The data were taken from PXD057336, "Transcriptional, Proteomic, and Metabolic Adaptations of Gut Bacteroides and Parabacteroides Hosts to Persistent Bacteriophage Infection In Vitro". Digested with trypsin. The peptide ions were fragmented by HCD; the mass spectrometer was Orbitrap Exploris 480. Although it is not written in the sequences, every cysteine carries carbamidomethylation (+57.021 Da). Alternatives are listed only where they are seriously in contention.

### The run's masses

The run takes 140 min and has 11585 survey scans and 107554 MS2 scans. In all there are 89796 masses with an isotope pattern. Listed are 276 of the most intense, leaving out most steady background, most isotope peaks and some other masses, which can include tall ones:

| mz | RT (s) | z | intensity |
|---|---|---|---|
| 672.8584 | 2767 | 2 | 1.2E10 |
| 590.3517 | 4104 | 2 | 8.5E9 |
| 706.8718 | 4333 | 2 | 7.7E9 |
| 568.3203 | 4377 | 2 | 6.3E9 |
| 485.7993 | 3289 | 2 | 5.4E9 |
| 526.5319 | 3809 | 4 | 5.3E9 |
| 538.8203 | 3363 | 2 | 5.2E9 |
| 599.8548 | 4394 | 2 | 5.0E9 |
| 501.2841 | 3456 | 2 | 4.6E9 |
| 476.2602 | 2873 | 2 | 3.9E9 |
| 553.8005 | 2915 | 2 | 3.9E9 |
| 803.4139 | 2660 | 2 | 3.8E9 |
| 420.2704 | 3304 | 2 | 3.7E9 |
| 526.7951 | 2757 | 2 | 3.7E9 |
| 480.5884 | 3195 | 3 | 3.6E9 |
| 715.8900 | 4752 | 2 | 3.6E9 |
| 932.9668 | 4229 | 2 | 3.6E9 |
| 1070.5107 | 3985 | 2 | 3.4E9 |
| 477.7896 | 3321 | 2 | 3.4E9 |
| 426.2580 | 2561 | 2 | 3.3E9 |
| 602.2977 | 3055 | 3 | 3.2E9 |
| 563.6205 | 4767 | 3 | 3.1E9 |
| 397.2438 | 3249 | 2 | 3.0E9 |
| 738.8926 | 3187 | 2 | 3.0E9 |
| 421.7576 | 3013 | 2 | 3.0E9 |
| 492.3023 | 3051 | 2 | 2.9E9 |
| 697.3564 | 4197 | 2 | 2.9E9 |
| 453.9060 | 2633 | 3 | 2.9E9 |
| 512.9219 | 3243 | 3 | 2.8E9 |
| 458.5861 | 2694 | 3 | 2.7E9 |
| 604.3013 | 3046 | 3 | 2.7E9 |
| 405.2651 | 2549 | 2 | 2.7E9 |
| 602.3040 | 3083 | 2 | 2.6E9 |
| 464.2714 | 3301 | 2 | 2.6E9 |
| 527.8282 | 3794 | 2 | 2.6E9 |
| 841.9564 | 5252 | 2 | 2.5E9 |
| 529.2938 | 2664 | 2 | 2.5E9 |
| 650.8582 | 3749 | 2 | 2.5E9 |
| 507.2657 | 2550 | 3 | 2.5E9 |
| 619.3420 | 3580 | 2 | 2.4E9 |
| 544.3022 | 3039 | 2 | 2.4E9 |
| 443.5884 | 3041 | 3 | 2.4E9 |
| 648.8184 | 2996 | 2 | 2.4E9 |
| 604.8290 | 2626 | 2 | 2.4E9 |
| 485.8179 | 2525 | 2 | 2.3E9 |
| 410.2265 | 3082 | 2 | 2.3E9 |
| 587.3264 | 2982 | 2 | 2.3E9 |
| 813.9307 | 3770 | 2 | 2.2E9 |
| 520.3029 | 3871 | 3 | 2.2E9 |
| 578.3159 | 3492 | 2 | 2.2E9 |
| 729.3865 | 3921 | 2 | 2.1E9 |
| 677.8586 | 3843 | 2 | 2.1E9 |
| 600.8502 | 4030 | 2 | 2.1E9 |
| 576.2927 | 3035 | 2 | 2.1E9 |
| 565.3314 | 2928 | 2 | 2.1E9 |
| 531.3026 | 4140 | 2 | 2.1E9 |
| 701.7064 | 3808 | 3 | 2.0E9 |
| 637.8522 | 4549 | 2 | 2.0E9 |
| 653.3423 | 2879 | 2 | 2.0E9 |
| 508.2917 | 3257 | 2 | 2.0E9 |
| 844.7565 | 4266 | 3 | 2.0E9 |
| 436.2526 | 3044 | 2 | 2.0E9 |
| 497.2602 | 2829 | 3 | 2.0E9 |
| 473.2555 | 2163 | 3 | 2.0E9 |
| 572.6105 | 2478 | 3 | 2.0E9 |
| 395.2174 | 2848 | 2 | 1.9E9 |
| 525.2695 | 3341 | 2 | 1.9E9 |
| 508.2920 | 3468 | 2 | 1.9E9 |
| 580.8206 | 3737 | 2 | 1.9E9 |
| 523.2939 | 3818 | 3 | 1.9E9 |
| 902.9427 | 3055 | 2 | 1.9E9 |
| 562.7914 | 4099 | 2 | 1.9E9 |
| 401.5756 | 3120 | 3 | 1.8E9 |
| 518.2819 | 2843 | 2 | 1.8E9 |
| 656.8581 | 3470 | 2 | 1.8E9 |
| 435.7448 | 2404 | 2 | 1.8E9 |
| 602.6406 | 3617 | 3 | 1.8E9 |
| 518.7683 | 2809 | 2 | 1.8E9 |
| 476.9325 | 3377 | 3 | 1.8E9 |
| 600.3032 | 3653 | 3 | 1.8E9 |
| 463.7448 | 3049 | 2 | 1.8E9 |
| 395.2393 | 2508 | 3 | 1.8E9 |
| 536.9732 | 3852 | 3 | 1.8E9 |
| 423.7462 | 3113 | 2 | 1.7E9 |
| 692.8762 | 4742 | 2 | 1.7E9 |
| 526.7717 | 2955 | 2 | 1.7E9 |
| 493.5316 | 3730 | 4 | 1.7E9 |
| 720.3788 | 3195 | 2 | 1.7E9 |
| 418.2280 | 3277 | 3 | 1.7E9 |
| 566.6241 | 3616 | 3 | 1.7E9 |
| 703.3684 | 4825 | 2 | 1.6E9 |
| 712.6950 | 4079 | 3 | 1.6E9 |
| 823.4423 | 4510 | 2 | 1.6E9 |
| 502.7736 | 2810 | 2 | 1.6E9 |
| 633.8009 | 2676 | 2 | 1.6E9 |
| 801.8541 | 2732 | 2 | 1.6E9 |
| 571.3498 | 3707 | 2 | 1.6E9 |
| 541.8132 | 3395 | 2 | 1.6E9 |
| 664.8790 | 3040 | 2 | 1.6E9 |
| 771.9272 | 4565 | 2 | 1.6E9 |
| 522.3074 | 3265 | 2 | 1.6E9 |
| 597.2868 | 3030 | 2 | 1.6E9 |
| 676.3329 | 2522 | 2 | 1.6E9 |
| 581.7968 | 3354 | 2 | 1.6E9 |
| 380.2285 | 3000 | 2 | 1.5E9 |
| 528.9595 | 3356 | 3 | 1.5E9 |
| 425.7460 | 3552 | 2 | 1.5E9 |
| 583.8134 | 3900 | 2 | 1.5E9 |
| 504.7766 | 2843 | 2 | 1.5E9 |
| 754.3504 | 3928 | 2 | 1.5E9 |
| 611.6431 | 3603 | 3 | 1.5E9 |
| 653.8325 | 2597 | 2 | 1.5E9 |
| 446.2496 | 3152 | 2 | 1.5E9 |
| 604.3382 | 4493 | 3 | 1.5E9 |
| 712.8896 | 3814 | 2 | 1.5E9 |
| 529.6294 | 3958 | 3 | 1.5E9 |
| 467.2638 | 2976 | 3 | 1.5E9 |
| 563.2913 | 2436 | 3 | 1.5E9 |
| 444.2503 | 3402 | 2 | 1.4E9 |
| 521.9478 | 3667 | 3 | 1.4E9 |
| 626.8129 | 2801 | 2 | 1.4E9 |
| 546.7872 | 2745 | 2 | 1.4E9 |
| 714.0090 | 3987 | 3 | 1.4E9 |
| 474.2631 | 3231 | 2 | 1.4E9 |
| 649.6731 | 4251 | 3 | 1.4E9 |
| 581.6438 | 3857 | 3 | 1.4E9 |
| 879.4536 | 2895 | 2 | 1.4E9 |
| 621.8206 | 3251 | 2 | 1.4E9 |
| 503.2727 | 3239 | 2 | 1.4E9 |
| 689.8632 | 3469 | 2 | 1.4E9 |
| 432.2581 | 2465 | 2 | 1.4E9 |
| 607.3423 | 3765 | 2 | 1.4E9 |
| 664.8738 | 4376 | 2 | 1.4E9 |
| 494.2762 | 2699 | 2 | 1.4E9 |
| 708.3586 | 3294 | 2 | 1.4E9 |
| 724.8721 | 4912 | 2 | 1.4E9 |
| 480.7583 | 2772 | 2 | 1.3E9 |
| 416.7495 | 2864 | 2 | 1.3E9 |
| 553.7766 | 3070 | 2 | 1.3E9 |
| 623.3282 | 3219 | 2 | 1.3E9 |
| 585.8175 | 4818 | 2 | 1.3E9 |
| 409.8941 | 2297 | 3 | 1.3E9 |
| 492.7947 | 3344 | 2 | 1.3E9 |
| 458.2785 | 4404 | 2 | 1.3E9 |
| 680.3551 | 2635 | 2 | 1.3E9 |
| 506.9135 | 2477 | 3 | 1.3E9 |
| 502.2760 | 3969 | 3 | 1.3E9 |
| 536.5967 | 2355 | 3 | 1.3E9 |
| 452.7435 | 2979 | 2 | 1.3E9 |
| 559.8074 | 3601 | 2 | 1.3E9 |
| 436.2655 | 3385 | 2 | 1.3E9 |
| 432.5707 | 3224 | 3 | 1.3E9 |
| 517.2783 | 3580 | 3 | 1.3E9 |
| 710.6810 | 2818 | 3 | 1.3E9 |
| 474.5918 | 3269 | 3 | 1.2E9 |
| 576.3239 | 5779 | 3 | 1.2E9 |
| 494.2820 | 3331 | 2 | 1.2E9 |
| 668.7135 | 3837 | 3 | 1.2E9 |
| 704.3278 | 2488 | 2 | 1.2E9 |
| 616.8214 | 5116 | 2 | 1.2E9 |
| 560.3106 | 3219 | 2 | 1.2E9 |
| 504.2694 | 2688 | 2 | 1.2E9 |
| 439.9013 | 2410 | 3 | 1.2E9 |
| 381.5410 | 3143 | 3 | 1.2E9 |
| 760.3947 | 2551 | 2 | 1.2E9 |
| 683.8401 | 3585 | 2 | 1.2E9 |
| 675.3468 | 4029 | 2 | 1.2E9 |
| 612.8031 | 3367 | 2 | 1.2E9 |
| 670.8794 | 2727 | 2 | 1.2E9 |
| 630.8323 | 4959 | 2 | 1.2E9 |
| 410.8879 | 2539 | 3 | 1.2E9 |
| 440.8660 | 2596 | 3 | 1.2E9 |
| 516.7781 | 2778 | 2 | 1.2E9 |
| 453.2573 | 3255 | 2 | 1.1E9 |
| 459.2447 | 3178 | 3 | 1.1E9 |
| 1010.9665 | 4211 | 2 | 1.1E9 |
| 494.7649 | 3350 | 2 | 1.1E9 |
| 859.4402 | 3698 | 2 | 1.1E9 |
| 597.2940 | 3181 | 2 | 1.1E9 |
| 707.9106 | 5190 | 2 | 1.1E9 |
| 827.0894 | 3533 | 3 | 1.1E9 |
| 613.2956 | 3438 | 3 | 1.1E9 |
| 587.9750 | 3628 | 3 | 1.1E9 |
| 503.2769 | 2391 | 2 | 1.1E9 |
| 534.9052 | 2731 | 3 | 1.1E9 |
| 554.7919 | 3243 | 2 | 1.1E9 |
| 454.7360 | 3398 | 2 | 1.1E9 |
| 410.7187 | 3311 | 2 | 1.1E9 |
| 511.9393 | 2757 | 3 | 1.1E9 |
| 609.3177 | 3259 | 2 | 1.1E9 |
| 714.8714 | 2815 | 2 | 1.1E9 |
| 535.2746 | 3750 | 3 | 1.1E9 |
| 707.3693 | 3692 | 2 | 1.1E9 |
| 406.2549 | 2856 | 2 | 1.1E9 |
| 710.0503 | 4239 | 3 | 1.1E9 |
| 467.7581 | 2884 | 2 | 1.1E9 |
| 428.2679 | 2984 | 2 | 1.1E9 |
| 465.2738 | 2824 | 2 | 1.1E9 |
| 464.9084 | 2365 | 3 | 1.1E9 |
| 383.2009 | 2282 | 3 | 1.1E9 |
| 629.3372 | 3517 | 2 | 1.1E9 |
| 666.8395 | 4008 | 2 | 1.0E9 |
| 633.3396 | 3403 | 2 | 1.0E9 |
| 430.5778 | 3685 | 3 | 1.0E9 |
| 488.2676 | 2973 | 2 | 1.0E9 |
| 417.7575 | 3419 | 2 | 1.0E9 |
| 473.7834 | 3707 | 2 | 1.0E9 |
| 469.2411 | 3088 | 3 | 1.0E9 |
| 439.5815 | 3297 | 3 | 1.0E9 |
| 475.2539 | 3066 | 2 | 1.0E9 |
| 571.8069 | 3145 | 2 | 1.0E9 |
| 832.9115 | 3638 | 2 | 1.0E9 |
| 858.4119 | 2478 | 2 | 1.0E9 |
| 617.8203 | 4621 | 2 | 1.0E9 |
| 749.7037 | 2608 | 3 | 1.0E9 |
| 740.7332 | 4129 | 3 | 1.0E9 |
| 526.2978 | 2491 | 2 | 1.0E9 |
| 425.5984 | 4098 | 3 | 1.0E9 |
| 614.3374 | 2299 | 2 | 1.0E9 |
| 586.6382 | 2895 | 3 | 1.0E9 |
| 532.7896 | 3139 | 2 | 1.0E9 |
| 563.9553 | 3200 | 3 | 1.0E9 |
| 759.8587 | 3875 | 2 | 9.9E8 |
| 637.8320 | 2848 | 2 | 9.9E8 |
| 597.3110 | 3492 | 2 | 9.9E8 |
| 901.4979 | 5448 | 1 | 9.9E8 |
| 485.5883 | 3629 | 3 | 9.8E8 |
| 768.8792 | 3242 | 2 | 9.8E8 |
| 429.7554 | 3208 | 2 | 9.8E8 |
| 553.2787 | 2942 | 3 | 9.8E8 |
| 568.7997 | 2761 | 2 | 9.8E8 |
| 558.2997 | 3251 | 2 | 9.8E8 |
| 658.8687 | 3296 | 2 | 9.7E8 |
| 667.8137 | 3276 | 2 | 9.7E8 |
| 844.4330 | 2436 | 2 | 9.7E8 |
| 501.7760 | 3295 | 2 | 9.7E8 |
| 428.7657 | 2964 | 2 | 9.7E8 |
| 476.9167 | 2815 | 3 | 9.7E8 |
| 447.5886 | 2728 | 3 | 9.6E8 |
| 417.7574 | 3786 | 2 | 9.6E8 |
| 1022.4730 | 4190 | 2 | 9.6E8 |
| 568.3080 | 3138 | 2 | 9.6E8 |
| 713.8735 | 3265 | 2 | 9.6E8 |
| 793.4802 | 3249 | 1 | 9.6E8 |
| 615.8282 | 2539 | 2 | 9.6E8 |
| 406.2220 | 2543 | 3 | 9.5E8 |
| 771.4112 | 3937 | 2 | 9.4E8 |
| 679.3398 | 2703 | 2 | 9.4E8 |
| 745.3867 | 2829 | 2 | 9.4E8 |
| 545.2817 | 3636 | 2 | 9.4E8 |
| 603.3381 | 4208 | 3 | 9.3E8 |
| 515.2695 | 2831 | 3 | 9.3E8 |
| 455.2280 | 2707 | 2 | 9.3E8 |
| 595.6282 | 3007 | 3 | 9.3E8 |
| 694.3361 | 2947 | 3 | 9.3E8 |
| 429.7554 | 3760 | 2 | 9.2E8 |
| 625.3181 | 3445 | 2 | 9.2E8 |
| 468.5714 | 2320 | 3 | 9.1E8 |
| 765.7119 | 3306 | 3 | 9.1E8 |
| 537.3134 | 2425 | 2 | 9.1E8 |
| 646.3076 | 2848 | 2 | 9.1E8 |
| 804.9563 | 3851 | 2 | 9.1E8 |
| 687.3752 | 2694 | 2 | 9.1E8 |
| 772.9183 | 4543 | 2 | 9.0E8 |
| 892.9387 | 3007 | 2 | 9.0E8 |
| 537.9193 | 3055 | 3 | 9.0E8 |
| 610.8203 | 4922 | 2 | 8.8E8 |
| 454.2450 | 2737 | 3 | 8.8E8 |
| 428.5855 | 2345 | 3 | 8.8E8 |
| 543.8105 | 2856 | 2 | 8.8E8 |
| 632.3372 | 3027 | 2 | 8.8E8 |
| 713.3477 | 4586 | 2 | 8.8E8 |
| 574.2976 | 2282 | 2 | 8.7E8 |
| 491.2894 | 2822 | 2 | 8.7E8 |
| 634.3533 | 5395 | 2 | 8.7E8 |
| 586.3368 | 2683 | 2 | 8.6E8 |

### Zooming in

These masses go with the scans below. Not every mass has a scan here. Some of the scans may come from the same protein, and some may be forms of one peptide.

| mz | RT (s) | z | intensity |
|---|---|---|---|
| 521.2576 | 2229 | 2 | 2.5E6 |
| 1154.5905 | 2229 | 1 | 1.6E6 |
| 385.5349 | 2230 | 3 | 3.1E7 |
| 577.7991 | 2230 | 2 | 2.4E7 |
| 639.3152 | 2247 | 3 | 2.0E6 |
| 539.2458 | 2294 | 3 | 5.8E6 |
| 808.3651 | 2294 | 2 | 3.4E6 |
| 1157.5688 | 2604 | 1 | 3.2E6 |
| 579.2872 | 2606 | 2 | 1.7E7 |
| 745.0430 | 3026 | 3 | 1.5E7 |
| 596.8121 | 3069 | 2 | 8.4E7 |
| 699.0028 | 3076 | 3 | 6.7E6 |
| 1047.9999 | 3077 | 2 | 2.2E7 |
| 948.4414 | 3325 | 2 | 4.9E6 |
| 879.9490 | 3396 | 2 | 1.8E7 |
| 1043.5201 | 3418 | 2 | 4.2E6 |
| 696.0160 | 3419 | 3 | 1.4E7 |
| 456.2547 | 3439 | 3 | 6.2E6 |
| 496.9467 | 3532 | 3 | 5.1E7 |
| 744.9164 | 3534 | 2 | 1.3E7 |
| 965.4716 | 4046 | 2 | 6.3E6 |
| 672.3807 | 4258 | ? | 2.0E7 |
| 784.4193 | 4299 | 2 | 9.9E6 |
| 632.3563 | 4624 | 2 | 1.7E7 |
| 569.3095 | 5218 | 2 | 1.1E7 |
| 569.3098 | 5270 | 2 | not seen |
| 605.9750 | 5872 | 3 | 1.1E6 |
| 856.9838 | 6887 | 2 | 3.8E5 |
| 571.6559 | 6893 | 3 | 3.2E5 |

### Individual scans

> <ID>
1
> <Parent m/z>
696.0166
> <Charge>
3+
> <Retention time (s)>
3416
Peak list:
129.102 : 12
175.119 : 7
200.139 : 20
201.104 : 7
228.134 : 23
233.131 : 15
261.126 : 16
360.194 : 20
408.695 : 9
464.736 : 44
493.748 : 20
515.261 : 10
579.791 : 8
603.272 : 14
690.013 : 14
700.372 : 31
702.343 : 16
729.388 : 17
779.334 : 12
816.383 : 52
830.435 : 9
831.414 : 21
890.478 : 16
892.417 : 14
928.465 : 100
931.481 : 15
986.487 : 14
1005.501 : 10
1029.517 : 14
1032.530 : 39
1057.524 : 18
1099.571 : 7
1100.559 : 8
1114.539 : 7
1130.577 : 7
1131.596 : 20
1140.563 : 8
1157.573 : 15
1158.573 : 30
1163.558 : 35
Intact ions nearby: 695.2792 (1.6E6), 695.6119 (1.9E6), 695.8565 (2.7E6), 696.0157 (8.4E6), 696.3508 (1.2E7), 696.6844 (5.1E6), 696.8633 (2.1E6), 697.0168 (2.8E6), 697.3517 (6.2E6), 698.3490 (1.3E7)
Peak annotations:
mz,ion
175.119,y1
200.139,NI-CO internal
228.134,NI internal
408.695,b7^2
464.736,y9^2
493.748,b9^2
515.261,y10^2
579.791,b11^2
603.272,b5
690.013,p-H2O^3
700.372,y7
702.343,b6
816.383,b7
831.414,y8
928.465,y9
986.487,b9
1029.517,y10
1057.524,b10
1100.559,y11
1130.577,a11
1140.563,b11-H2O
1157.573,y12
1158.573,b11
Proposed sequence: RETSEVNIGATPMGGSNPIR
Match confidence: 99%
Other candidates: none close
Source protein: 4-hydroxy-3-methylbut-2-en-1-yl diphosphate synthase (flavodoxin) (ispG, A0AB37MHH6, Bacteroides intestinalis)
Likely also present: M(ox)LVTTTPTIEGGR, 2+, precursor 696.36. Ions: b2 261.126, b3 360.194, y7 729.388, y8 830.435, y9 931.481, y10 1032.530, y11 1131.596

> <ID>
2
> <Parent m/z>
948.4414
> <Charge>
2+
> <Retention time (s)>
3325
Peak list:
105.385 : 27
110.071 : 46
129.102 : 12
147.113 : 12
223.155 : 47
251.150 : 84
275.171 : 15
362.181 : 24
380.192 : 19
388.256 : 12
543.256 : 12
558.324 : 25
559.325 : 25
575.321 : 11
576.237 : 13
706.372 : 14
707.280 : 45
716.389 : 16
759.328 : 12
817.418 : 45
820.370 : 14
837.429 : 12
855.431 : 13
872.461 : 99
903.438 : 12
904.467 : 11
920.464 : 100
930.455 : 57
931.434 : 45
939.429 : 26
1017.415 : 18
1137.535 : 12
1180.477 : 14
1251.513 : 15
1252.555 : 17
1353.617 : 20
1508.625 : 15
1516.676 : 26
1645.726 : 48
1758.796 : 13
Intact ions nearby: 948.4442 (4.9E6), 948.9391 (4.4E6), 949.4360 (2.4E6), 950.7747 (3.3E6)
Peak annotations:
mz,ion
110.071,immonium H
129.102,y1-H2O
147.113,y1
223.155,a2
251.150,b2
275.171,y2
362.181,b3-H2O
380.192,b3
388.256,y3
543.256,b4
716.389,y6
759.328,b6
939.429,p-H2O^2
1017.415,b8
1137.535,y9
1180.477,b9
1251.513,b10
1252.555,y10
1353.617,y11
1508.625,b12
1516.676,y12
1645.726,y13
1758.796,y14
Proposed sequence: HLEYTDEEYAQELQK
Match confidence: 90%
Other candidates: none close
Source protein: 4-hydroxy-3-methylbut-2-en-1-yl diphosphate synthase (flavodoxin) (ispG, A0AB37MHH6, Bacteroides intestinalis)

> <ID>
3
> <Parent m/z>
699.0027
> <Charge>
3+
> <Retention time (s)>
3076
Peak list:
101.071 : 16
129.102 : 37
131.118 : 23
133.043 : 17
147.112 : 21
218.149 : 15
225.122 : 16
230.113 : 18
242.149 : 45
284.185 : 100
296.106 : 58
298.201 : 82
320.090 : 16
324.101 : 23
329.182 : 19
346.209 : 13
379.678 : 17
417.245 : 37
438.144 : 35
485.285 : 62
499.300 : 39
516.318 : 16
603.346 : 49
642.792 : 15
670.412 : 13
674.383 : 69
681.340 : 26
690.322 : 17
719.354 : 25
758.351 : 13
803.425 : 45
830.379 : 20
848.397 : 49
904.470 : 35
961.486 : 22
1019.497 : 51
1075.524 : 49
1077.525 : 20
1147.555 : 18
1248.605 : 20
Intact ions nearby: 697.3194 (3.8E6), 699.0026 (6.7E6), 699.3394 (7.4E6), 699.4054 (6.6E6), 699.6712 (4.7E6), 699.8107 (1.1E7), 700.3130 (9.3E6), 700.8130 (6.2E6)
Peak annotations:
mz,ion
101.071,immonium Q
129.102,y1-H2O
147.112,y1
218.149,y2
225.122,b2-NH3
242.149,b2
329.182,b3
346.209,y3
417.245,y4
516.318,y5
603.346,y6
674.383,y7
758.351,b7-H2O
803.425,y8
904.470,y9
1019.497,y10
1147.555,y11
1248.605,y12
Proposed sequence: IQSMTNTATQDTEASVAQAK
Match confidence: 99%
Other candidates: none close
Source protein: 4-hydroxy-3-methylbut-2-en-1-yl diphosphate synthase (flavodoxin) (ispG, A0AB37MHH6, Bacteroides intestinalis)
Likely also present: CYNIETVEDQK, 2+, precursor 699.81. Ions: b2 324.101, b3 438.144, y6 719.354, y7 848.397, y8 961.486, y9 1075.524

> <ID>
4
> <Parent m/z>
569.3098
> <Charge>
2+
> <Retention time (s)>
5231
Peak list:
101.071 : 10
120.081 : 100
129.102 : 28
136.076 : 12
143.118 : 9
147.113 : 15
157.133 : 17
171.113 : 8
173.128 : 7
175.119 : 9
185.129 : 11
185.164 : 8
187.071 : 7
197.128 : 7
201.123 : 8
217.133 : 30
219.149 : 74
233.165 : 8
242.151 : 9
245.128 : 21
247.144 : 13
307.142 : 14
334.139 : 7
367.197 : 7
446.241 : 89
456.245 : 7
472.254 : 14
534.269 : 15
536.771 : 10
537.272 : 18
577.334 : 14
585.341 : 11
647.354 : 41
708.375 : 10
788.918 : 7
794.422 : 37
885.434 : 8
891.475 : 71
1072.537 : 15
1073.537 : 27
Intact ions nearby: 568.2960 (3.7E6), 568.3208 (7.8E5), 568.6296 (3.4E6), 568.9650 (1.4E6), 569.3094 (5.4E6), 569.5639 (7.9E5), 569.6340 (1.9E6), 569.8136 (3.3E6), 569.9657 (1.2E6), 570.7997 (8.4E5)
Peak annotations:
mz,ion
120.081,immonium F
129.102,y1-H2O
147.113,y1
197.128,VP internal
217.133,PF-CO internal
219.149,a2
245.128,PF internal
247.144,b2
307.142,y2
446.241,y7^2
472.254,PFLN internal
534.269,y4
585.341,PFLNI internal
647.354,y5
794.422,y6
891.475,y7
Proposed sequence: FVPFLNICK
Match confidence: 99%
Other candidates: none close
Source protein: 4-hydroxy-3-methylbut-2-en-1-yl diphosphate synthase (flavodoxin) (ispG, A0AB37MHH6, Bacteroides intestinalis)

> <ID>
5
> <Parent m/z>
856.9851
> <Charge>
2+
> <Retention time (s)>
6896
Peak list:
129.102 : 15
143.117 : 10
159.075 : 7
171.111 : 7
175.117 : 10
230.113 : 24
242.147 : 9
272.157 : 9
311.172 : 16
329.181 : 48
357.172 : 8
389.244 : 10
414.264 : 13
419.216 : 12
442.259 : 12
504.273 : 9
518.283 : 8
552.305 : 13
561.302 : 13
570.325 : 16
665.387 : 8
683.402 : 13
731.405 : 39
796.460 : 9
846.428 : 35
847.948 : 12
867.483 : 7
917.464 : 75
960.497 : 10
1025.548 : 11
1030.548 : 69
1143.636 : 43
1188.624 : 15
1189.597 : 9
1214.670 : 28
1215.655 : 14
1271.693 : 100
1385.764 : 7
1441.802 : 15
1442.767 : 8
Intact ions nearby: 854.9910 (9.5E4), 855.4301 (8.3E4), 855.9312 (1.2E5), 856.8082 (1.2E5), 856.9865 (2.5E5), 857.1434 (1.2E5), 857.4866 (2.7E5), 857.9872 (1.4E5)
Peak annotations:
mz,ion
143.117,LG-CO internal
159.075,b2
171.111,LG internal
175.117,y1
242.147,ALG internal
272.157,b3
311.172,b4-H2O
329.181,b4
357.172,LADG internal
389.244,y3
442.259,b5
504.273,y4
552.305,b7-H2O
561.302,y5
570.325,b7
665.387,b8-H2O
683.402,b8
731.405,y7
846.428,y8
917.464,y9
1030.548,y10
1143.636,y11
1214.670,y12
1271.693,y13
1441.802,y15
Proposed sequence: SALGIGALLADGLGDTIR
Match confidence: 90%
Other candidates: none close
Source protein: 4-hydroxy-3-methylbut-2-en-1-yl diphosphate synthase (flavodoxin) (ispG, A0AB37MHH6, Bacteroides intestinalis)

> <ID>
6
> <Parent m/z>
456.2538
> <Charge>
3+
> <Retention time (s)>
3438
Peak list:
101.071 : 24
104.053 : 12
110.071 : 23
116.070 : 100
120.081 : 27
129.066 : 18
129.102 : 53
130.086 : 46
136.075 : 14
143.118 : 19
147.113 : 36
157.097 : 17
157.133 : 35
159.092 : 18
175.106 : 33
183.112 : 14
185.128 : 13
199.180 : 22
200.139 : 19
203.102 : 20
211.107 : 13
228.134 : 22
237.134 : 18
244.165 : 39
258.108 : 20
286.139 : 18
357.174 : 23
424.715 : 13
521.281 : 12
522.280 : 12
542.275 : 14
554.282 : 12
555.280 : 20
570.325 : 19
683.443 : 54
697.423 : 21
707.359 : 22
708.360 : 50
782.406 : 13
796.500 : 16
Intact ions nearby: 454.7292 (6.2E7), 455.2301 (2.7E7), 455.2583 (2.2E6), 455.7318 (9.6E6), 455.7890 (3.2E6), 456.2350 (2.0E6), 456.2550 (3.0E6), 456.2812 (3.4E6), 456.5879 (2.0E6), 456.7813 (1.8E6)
Peak annotations:
mz,ion
101.071,immonium Q
104.053,immonium M
110.071,immonium H
129.102,y1-H2O
130.086,y1-NH3
147.113,y1
157.133,a2
185.128,b2
542.275,y9^2
554.282,b10^2
Proposed sequence: ALVHQLMQEGLK
Match confidence: 90%
Other candidates: none close
Source protein: 4-hydroxy-3-methylbut-2-en-1-yl diphosphate synthase (flavodoxin) (ispG, A0AB37MHH6, Bacteroides intestinalis)

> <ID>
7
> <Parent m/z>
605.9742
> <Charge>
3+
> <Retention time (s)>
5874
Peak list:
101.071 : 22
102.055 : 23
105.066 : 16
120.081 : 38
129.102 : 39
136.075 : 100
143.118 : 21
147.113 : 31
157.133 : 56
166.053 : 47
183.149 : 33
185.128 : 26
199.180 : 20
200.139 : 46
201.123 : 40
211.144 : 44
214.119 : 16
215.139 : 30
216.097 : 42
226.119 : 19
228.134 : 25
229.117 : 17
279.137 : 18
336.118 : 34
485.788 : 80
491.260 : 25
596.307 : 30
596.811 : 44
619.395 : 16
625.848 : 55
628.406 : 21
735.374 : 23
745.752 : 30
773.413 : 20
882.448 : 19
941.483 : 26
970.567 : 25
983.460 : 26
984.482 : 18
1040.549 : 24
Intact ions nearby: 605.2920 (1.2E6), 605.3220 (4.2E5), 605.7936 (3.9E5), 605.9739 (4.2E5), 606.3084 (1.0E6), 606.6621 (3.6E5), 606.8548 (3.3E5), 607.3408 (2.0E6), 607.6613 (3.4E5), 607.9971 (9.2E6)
Peak annotations:
mz,ion
120.081,immonium F
129.102,y1-H2O
136.075,immonium Y
147.113,y1
336.118,b3
625.848,y11^2
941.483,y8
1040.549,y9
Proposed sequence: DGYMVPLVADIHFNPK
Match confidence: 90%
Other candidates: none close
Source protein: 4-hydroxy-3-methylbut-2-en-1-yl diphosphate synthase (flavodoxin) (ispG, A0AB37MHH6, Bacteroides intestinalis)

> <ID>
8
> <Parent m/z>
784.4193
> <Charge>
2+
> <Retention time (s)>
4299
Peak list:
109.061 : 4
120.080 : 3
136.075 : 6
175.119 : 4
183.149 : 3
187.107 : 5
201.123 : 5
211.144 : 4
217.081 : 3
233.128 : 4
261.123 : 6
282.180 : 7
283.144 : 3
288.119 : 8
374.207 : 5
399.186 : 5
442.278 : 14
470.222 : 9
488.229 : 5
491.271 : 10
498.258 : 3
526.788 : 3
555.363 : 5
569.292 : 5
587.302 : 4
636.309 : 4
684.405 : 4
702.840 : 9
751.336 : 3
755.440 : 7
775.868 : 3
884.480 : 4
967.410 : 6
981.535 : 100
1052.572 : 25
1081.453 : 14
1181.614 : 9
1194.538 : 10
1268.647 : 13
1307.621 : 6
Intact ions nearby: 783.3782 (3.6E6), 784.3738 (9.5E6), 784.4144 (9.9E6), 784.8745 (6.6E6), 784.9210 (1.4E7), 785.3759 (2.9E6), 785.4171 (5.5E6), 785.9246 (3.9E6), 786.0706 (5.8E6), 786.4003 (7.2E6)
Peak annotations:
mz,ion
175.119,y1
183.149,IP-CO internal
187.107,b2
201.123,SL internal
211.144,IP internal
217.081,SE internal
282.180,b3-H2O
288.119,SEA internal
442.278,y4
491.271,y9^2
498.258,b5-H2O
526.788,y10^2
555.363,y5
569.292,b6-H2O
587.302,b6
684.405,y6
755.440,y7
884.480,y8
981.535,y9
1052.572,y10
1181.614,y11
1268.647,y12
Proposed sequence: VSLSEAPEAEIPVAR
Match confidence: 99%
Other candidates: none close
Source protein: 4-hydroxy-3-methylbut-2-en-1-yl diphosphate synthase (flavodoxin) (ispG, A0AB37MHH6, Bacteroides intestinalis)
Likely also present: YPLLNSEDGGEAFR, 2+, precursor 784.37. Ions: b2 261.123, b3 374.207, y6 636.309, y7 751.336, y9 967.410, y10 1081.453, y11 1194.538, y12 1307.621

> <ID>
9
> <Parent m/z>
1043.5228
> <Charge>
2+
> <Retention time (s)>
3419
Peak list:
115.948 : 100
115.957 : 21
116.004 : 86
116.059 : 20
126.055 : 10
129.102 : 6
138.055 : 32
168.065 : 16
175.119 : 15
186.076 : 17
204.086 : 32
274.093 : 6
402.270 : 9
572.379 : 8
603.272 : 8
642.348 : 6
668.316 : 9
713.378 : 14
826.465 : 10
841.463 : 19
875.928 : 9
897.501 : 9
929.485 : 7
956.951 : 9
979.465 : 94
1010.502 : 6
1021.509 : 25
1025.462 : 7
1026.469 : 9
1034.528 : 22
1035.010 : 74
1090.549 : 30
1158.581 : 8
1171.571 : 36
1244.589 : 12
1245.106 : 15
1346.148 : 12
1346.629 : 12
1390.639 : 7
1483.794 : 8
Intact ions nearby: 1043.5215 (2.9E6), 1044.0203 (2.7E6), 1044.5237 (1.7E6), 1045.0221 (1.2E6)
The same neutral mass as scan 1, at another charge and at about the same time. Shared peaks include that scan's b5, b11 and y1.
Peak annotations:
mz,ion
175.119,y1
603.272,b5
929.485,b8
956.951,y19-NH3^2
1034.528,p-H2O^2
1035.010,p-NH3^2
1158.581,b11
1483.794,y15
Proposed sequence: RETSEVNIGATPMGGSNPIR
Match confidence: 60%
Other candidates: anything else, 40%
Source protein: 4-hydroxy-3-methylbut-2-en-1-yl diphosphate synthase (flavodoxin) (ispG, A0AB37MHH6, Bacteroides intestinalis), if the peptide is right

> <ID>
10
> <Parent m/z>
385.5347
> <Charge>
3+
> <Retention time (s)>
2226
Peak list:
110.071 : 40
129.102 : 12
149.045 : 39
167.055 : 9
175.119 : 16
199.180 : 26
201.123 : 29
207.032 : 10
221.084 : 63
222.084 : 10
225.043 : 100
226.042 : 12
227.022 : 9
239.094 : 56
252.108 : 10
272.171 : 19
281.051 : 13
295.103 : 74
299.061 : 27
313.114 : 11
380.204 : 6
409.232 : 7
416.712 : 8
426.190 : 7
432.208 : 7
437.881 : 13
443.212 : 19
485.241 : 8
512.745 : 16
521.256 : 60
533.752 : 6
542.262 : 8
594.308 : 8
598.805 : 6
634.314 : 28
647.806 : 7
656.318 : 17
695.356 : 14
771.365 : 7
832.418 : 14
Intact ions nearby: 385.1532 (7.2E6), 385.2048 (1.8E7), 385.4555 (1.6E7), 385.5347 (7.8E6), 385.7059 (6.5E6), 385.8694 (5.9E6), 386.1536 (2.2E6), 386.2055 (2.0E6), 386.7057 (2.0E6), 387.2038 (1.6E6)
Peak annotations:
mz,ion
110.071,immonium H
175.119,y1
443.212,y8^2
512.745,y10-NH3^2
521.256,y10^2
634.314,y6
Proposed sequence: IGVNHGSLSDR
Match confidence: 99%
Other candidates: none close
Source protein: 4-hydroxy-3-methylbut-2-en-1-yl diphosphate synthase (flavodoxin) (ispG, A0AB37MHH6, Bacteroides intestinalis)
Likely also present: LIDLNHHTGQHPR, 4+, precursor 385.20. Ions: y2 272.171, y3 409.232, y5 594.308, y6 695.356, y7 832.418

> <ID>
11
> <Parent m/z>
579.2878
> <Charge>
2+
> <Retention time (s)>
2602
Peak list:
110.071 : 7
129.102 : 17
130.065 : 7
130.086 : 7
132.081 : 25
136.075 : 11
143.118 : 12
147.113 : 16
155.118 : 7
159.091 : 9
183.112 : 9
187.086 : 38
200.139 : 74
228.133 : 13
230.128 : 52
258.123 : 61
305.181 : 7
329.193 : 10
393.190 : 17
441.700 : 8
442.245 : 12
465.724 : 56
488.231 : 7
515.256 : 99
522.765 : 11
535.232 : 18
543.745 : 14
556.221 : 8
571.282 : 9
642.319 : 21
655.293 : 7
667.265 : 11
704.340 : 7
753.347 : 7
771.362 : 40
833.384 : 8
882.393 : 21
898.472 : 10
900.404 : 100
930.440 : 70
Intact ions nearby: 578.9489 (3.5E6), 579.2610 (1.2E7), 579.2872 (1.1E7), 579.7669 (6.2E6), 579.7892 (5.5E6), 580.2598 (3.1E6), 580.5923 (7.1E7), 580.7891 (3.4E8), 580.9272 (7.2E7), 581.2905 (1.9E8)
Peak annotations:
mz,ion
129.102,y1-H2O
130.086,y1-NH3
147.113,y1
200.139,a2
228.133,b2
465.724,y8^2
556.221,PEEEA internal
655.293,PEEEAV internal
704.340,y6
833.384,y7
930.440,y8
Proposed sequence: NIPEEEAVEK
Match confidence: 90%
Other candidates: none close
Source protein: 4-hydroxy-3-methylbut-2-en-1-yl diphosphate synthase (flavodoxin) (ispG, A0AB37MHH6, Bacteroides intestinalis)

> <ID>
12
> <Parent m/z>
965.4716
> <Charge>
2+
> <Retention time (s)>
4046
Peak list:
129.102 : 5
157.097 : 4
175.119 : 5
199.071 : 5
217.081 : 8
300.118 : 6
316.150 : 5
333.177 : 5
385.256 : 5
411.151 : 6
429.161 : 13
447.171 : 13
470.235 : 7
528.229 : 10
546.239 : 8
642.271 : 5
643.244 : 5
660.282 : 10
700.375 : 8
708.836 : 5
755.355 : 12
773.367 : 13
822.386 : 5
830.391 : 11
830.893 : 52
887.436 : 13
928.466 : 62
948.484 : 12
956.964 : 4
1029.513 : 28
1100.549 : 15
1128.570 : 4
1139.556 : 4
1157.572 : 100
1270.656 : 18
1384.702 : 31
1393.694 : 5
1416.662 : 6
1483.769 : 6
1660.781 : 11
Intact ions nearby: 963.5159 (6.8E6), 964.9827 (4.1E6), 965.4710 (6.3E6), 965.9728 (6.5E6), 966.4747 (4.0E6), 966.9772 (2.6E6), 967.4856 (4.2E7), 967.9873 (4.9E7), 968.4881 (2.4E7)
Compared with scan 1, this peptide measures about 156.10 Da lighter. The peaks in common include that scan's y1, y7, y9, y10, y11 and y12. Moved by the same mass: scan 1's b5 to 447.171 (b4 here), b6 to 546.239 (b5 here), b7 to 660.282 (b6 here), b9 to 830.391 (b8 here).
Peak annotations:
mz,ion
175.119,y1
199.071,SE-H2O internal
217.081,SE internal
300.118,b3-H2O
316.150,SEV internal
385.256,y3
429.161,b4-H2O
447.171,b4
528.229,b5-H2O
546.239,b5
642.271,b6-H2O
660.282,b6
700.375,y7
755.355,b7-H2O
773.367,b7
830.391,b8
928.466,y9
956.964,p-NH3^2
1029.513,y10
1100.549,y11
1139.556,y12-H2O
1157.572,y12
1270.656,y13
1384.702,y14
1483.769,y15
Proposed sequence: ETSEVNIGATPMGGSNPIR
Match confidence: 98%
Other candidates: none close
Source protein: 4-hydroxy-3-methylbut-2-en-1-yl diphosphate synthase (flavodoxin) (ispG, A0AB37MHH6, Bacteroides intestinalis)

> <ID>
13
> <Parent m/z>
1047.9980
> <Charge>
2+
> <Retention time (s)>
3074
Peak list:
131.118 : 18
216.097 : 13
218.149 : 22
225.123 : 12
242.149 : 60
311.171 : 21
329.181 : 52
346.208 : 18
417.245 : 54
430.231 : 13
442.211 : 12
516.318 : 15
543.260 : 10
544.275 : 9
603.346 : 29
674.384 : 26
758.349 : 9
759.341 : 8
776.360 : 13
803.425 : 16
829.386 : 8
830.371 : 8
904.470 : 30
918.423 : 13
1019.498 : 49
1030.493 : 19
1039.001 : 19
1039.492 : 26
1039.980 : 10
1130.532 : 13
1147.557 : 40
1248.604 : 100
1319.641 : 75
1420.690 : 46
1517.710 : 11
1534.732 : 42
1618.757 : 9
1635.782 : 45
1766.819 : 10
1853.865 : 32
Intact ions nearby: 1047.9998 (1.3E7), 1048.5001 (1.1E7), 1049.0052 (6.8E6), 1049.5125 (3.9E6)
The same neutral mass as scan 3, at another charge and at about the same time. Shared peaks include that scan's y5, y6, y7, y8, y9, y10, y11 and y12.
Peak annotations:
mz,ion
216.097,QS internal
218.149,y2
225.123,b2-NH3
242.149,b2
311.171,b3-H2O
329.181,b3
346.208,y3
417.245,y4
442.211,b4-H2O
516.318,y5
543.260,b5-H2O
603.346,y6
674.384,y7
758.349,b7-H2O
759.341,b7-NH3
776.360,b7
803.425,y8
829.386,b8-H2O
830.371,b8-NH3
904.470,y9
918.423,y18-H2O^2
1019.498,y10
1039.001,p-H2O^2
1039.492,p-NH3^2
1130.532,y11-NH3
1147.557,y11
1248.604,y12
1319.641,y13
1420.690,y14
1517.710,y15-NH3
1534.732,y15
1618.757,y16-NH3
1635.782,y16
1766.819,y17
1853.865,y18
Proposed sequence: IQSMTNTATQDTEASVAQAK
Match confidence: 99%
Other candidates: none close
Source protein: 4-hydroxy-3-methylbut-2-en-1-yl diphosphate synthase (flavodoxin) (ispG, A0AB37MHH6, Bacteroides intestinalis)

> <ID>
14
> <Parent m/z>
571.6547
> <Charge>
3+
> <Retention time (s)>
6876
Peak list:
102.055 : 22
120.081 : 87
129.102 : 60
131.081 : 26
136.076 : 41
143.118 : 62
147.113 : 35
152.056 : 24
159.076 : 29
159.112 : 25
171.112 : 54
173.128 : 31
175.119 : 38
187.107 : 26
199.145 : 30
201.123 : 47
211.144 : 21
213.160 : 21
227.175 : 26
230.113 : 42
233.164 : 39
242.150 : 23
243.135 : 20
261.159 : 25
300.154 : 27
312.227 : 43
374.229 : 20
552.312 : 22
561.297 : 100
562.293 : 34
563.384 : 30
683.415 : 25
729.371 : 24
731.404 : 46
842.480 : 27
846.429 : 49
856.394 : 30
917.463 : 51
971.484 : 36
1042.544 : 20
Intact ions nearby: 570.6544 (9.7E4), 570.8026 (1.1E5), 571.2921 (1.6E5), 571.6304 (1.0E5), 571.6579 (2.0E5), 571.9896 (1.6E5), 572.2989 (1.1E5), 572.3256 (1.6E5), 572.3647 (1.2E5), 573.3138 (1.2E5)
Same neutral mass as scan 5, at another charge and at about the same time. The peaks in common include scan 5's b2, b8, y1, y5, y7, y8 and y9.
Peak annotations:
mz,ion
131.081,a2
159.076,b2
175.119,y1
242.150,ALG internal
300.154,LAD internal
552.312,b7-H2O
561.297,y5
683.415,b8
731.404,y7
846.429,y8
917.463,y9
Proposed sequence: SALGIGALLADGLGDTIR
Match confidence: 90%
Other candidates: none close
Source protein: 4-hydroxy-3-methylbut-2-en-1-yl diphosphate synthase (flavodoxin) (ispG, A0AB37MHH6, Bacteroides intestinalis)

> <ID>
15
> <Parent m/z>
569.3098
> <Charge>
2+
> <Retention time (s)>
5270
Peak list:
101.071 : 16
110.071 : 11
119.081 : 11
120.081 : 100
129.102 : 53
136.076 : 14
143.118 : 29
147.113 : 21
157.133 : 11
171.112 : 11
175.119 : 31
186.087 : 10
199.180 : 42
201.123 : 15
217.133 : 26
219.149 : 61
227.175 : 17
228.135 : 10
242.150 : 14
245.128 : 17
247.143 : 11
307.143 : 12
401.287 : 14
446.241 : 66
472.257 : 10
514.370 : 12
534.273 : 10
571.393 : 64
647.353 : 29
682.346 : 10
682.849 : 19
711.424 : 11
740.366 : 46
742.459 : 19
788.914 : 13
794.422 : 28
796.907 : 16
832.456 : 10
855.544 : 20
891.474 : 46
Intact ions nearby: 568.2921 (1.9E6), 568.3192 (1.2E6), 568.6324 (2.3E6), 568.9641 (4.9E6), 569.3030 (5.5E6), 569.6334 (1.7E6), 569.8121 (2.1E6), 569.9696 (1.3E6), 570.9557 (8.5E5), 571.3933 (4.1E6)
Same precursor as scan 4. The peaks in common include scan 4's b2, y1, y2, y4, y5, y6, y7 and y7^2.
Peak annotations:
mz,ion
120.081,immonium F
129.102,y1-H2O
147.113,y1
219.149,a2
247.143,b2
307.143,y2
446.241,y7^2
472.257,PFLN internal
534.273,y4
647.353,y5
794.422,y6
891.474,y7
Proposed sequence: FVPFLNICK
Match confidence: 99%
Other candidates: none close
Source protein: 4-hydroxy-3-methylbut-2-en-1-yl diphosphate synthase (flavodoxin) (ispG, A0AB37MHH6, Bacteroides intestinalis)

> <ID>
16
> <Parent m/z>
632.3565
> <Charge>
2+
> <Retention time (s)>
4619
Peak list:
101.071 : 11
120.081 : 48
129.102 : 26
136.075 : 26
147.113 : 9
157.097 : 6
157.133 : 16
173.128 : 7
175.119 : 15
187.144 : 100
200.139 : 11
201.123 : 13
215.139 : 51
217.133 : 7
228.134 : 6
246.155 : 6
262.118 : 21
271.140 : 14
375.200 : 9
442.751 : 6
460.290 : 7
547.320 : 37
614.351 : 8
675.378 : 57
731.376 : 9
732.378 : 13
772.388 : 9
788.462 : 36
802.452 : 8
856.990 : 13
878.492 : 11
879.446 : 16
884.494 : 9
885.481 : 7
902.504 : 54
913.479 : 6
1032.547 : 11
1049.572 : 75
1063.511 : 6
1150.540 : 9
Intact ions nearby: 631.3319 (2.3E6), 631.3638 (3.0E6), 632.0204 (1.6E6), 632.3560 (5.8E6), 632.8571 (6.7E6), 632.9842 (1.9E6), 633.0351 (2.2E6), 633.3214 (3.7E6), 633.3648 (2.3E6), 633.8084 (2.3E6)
Peak annotations:
mz,ion
101.071,immonium Q
120.081,immonium F
175.119,y1
187.144,a2
200.139,NL-CO internal
215.139,b2
228.134,NL internal
246.155,y2
262.118,FN internal
375.200,LFN internal
442.751,y8-H2O^2
460.290,y4
547.320,y5
675.378,y6
788.462,y7
884.494,y8-H2O
885.481,y8-NH3
902.504,y8
1032.547,y9-NH3
1049.572,y9
Proposed sequence: TLFNLQSTIAR
Match confidence: 99%
Other candidates: none close
Source protein: 4-hydroxy-3-methylbut-2-en-1-yl diphosphate synthase (flavodoxin) (ispG, A0AB37MHH6, Bacteroides intestinalis)

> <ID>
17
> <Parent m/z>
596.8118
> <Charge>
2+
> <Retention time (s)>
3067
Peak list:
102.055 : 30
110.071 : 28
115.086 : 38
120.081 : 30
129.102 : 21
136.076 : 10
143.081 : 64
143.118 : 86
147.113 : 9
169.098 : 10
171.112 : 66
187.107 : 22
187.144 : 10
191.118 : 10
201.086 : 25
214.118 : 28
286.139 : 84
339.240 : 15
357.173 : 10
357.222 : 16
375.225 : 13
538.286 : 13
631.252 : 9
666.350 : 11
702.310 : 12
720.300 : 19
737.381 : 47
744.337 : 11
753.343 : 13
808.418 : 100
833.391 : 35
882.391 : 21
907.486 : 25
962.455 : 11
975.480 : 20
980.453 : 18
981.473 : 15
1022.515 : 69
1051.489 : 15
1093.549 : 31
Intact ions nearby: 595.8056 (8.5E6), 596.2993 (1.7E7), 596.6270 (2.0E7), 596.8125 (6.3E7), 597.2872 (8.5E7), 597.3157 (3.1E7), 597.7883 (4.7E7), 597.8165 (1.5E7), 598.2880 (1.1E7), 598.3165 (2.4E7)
Peak annotations:
mz,ion
102.055,immonium E
129.102,y1-H2O
136.076,immonium Y
143.118,a2
147.113,y1
171.112,b2
286.139,b3
357.173,ADVA internal
375.225,y3
538.286,y4
666.350,y5
737.381,y6
808.418,y7
907.486,y8
1022.515,y9
1093.549,y10
Proposed sequence: VADVAAQYVEK
Match confidence: 99%
Other candidates: none close
Source protein: 4-hydroxy-3-methylbut-2-en-1-yl diphosphate synthase (flavodoxin) (ispG, A0AB37MHH6, Bacteroides intestinalis)
Likely also present: AAAFIKEDEEA, 2+, precursor 597.29. Ions: b2 143.081, b3 214.118, y6 720.300, y7 833.391, b9 975.480, y8 980.453, y9 1051.489

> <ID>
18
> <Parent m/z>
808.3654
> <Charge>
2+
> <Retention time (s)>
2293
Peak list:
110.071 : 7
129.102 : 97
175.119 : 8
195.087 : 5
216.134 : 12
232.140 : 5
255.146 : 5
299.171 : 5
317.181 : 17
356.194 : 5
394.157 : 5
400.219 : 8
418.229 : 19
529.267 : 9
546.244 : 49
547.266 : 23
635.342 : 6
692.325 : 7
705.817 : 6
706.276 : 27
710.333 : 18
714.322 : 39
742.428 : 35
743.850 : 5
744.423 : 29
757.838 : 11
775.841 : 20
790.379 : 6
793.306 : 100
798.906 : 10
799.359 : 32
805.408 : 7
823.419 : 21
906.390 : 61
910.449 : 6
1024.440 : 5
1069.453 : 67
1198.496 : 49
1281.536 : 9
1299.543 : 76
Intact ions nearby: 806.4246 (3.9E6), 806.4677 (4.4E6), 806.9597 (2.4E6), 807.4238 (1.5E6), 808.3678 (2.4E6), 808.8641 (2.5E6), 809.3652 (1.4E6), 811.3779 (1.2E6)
Peak annotations:
mz,ion
175.119,y1
216.134,SK internal
232.140,y2
299.171,b3-H2O
317.181,b3
394.157,TEY internal
400.219,b4-H2O
418.229,b4
546.244,y5
547.266,b5
692.325,b6-H2O
706.276,y6
710.333,b6
714.322,y12^2
757.838,y13^2
793.306,y7
799.359,p-H2O^2
805.408,b7-H2O
823.419,b7
906.390,y8
910.449,b8
1069.453,y9
1198.496,y10
1281.536,y11-H2O
1299.543,y11
Proposed sequence: TSKTEYISCPGCGR
Match confidence: 99%
Other candidates: none close
Source protein: 4-hydroxy-3-methylbut-2-en-1-yl diphosphate synthase (flavodoxin) (ispG, A0AB37MHH6, Bacteroides intestinalis)

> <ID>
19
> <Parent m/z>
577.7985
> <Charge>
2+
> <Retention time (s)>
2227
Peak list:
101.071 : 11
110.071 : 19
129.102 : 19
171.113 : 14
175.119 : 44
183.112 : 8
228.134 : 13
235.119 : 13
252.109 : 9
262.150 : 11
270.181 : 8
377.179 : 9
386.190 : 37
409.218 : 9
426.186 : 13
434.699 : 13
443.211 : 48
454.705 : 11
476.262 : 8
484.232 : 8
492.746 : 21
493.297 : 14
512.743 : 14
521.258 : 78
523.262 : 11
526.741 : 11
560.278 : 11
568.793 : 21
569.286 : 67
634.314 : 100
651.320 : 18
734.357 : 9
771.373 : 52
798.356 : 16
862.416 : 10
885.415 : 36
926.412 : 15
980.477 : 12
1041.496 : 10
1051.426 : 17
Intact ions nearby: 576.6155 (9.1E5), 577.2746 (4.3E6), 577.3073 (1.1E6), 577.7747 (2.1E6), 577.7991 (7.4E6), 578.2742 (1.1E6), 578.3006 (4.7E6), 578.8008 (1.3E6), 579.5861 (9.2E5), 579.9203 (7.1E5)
The same neutral mass as scan 10, in a different charge state and at about the same time. Recurring here: scan 10's y1, y6, y8^2 and y10^2.
Peak annotations:
mz,ion
110.071,immonium H
171.113,b2
175.119,y1
252.109,NH internal
270.181,b3
377.179,y3
386.190,y7^2
434.699,y8-NH3^2
443.211,y8^2
484.232,y9-NH3^2
492.746,y9^2
512.743,y10-NH3^2
521.258,y10^2
568.793,p-H2O^2
569.286,p-NH3^2
634.314,y6
771.373,y7
885.415,y8
980.477,b10
1041.496,y10
Proposed sequence: IGVNHGSLSDR
Match confidence: 99%
Other candidates: none close
Source protein: 4-hydroxy-3-methylbut-2-en-1-yl diphosphate synthase (flavodoxin) (ispG, A0AB37MHH6, Bacteroides intestinalis)
Likely also present: LNQM(ox)QNFSR, 2+, precursor 577.27. Ions: b2 228.134, y2 262.150, y3 409.218, y4 523.262, y5 651.320, y6 798.356, y7 926.412

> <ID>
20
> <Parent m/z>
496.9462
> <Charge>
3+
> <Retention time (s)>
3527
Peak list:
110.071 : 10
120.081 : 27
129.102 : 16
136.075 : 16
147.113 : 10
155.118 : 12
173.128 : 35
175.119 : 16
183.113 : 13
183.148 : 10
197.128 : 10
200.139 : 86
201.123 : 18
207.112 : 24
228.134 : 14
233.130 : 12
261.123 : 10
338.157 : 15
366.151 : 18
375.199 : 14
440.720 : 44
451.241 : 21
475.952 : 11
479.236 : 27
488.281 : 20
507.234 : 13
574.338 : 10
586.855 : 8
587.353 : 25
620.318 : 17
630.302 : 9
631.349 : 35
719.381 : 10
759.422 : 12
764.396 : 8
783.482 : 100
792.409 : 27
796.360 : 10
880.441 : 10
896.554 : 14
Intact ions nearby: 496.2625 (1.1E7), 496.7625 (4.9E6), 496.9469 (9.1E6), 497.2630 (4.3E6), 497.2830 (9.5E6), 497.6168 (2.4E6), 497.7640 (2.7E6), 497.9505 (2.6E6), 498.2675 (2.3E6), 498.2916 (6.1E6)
Peak annotations:
mz,ion
110.071,immonium H
175.119,y1
197.128,PV internal
200.139,a2
228.134,b2
366.151,GGNH internal
375.199,y3
488.281,y4
574.338,y10^2
587.353,y5
631.349,y12^2
896.554,y8
Proposed sequence: NIGGNHLPVVIAER
Match confidence: 99%
Other candidates: none close
Source protein: 4-hydroxy-3-methylbut-2-en-1-yl diphosphate synthase (flavodoxin) (ispG, A0AB37MHH6, Bacteroides intestinalis)

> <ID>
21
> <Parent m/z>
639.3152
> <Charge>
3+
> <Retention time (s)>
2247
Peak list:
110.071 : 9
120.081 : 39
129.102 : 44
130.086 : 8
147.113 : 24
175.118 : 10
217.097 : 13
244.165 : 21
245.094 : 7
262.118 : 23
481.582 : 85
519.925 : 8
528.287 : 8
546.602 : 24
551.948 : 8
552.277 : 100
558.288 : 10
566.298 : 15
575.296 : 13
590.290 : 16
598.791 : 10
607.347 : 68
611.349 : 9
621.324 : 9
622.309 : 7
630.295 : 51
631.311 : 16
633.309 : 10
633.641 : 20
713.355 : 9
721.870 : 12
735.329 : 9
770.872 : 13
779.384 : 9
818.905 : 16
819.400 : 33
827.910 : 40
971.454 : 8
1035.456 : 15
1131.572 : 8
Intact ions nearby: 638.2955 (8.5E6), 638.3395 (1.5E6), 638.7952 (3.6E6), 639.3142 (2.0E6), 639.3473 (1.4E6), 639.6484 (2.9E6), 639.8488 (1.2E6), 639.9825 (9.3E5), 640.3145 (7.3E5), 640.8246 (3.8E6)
Peak annotations:
mz,ion
120.081,immonium F
175.118,y1
245.094,b2-NH3
262.118,b2
528.287,y4
551.948,y16^3
558.288,y10^2
633.309,p-NH3^3
633.641,p-NH3^3 M+1
713.355,y14-NH3^2
721.870,y14^2
818.905,y16-NH3^2
819.400,y16-NH3^2 M+1
Proposed sequence: FNPNGGGRPGGYGRPQQR at M+1
Match confidence: 80%
Other candidates: anything else, 20%
Source protein: Pseudouridine synthase (DWX27_21615, A0A3E4KPQ3, Bacteroides intestinalis), if the peptide is right

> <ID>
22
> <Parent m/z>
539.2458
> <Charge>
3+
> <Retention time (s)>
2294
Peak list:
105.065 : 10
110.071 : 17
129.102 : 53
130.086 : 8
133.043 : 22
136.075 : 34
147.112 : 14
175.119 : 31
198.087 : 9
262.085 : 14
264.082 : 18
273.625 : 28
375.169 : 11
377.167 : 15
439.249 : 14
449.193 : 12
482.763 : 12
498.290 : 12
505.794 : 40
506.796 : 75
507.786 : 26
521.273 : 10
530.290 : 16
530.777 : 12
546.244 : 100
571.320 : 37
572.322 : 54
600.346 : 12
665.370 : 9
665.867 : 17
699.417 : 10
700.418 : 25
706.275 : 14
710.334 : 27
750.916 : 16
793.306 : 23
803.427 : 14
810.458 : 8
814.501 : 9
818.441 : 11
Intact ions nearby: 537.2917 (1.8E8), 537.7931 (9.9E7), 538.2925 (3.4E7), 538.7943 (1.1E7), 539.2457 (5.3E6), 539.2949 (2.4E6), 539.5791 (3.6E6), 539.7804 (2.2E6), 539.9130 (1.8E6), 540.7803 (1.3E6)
Same neutral mass as scan 18, at another charge and at about the same time. Recurring here: that scan's b6, y1, y5, y6 and y7.
Peak annotations:
mz,ion
133.043,immonium C(cam)
136.075,immonium Y
175.119,y1
273.625,y5^2
449.193,y4
546.244,y5
706.275,y6
710.334,b6
793.306,y7
Proposed sequence: TSKTEYISCPGCGR
Match confidence: 90%
Other candidates: none close
Source protein: 4-hydroxy-3-methylbut-2-en-1-yl diphosphate synthase (flavodoxin) (ispG, A0AB37MHH6, Bacteroides intestinalis)

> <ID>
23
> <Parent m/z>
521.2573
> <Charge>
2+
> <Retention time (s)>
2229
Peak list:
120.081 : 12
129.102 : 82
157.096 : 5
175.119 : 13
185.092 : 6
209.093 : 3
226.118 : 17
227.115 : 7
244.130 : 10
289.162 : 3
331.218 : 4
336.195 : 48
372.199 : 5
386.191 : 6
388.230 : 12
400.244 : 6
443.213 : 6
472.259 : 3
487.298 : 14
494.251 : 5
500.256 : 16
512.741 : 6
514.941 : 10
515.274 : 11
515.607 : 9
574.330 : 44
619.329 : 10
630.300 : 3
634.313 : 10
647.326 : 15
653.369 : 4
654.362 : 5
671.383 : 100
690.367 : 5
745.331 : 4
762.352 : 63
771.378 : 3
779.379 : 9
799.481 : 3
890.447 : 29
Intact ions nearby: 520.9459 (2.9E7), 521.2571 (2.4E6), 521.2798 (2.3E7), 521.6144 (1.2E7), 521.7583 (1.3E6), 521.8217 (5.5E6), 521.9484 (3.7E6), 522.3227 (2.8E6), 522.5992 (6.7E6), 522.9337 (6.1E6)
Relative to scan 10, this peptide measures about 113.08 Da lighter. The two peak together, so the shorter may have broken off the longer in the ion source. Shared peaks include scan 10's y1, y6 and y8^2.
Peak annotations:
mz,ion
129.102,a2
157.096,b2
175.119,y1
386.191,y7^2
443.213,y8^2
472.259,y4-H2O
512.741,p-NH3^2
634.313,y6
647.326,b7-H2O
771.378,y7
Proposed sequence: GVNHGSLSDR
Match confidence: 65%
Other candidates: anything else, 35%
Source protein: 4-hydroxy-3-methylbut-2-en-1-yl diphosphate synthase (flavodoxin) (ispG, A0AB37MHH6, Bacteroides intestinalis), if the peptide is right

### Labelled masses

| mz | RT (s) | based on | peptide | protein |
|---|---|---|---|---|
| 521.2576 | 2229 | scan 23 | GVNHGSLSDR (uncertain) | ispG, if the peptide is right |
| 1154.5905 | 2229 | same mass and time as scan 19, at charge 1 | IGVNHGSLSDR | ispG |
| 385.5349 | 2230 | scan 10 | IGVNHGSLSDR | ispG |
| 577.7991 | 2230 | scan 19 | IGVNHGSLSDR | ispG |
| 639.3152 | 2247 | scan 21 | FNPNGGGRPGGYGRPQQR at M+1 (uncertain) | Pseudouridine synthase (A0A3E4KPQ3), if the peptide is right |
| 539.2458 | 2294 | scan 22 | TSKTEYISCPGCGR | ispG |
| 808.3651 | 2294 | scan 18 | TSKTEYISCPGCGR | ispG |
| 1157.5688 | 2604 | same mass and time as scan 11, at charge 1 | NIPEEEAVEK | ispG |
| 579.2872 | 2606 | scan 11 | NIPEEEAVEK | ispG |
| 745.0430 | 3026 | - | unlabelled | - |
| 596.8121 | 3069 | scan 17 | VADVAAQYVEK | ispG |
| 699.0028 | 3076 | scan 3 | IQSMTNTATQDTEASVAQAK | ispG |
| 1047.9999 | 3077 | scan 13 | IQSMTNTATQDTEASVAQAK | ispG |
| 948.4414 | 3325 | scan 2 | HLEYTDEEYAQELQK | ispG |
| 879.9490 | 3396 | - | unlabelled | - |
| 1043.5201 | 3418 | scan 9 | RETSEVNIGATPMGGSNPIR (uncertain) | ispG, if the peptide is right |
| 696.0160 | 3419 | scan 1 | RETSEVNIGATPMGGSNPIR | ispG |
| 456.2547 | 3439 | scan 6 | ALVHQLMQEGLK | ispG |
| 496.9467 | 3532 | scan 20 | NIGGNHLPVVIAER | ispG |
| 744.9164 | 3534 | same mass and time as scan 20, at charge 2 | NIGGNHLPVVIAER | ispG |
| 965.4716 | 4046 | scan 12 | ETSEVNIGATPMGGSNPIR | ispG |
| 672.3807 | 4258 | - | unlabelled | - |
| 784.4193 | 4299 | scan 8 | VSLSEAPEAEIPVAR | ispG |
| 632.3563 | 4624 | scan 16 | TLFNLQSTIAR | ispG |
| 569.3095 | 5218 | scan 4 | FVPFLNICK | ispG |
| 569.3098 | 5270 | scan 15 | FVPFLNICK | ispG |
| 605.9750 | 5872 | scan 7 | DGYMVPLVADIHFNPK | ispG |
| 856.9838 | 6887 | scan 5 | SALGIGALLADGLGDTIR | ispG |
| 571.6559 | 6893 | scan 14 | SALGIGALLADGLGDTIR | ispG |

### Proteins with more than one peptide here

- Scans 1, 2, 3, 4, 5, 6, 7, 8, 10, 11, 12, 13, 14, 15, 16, 17, 18, 19, 20 and 22: 15 peptides of 4-hydroxy-3-methylbut-2-en-1-yl diphosphate synthase (flavodoxin) (ispG, A0AB37MHH6, Bacteroides intestinalis). These scans cover residues 9-48, 81-107, 124-138, 143-151, 159-169, 249-281, 319-332, 437-448, 513-537 and 590-599 of its 613 residues. Scans 9 and 23 may belong here too.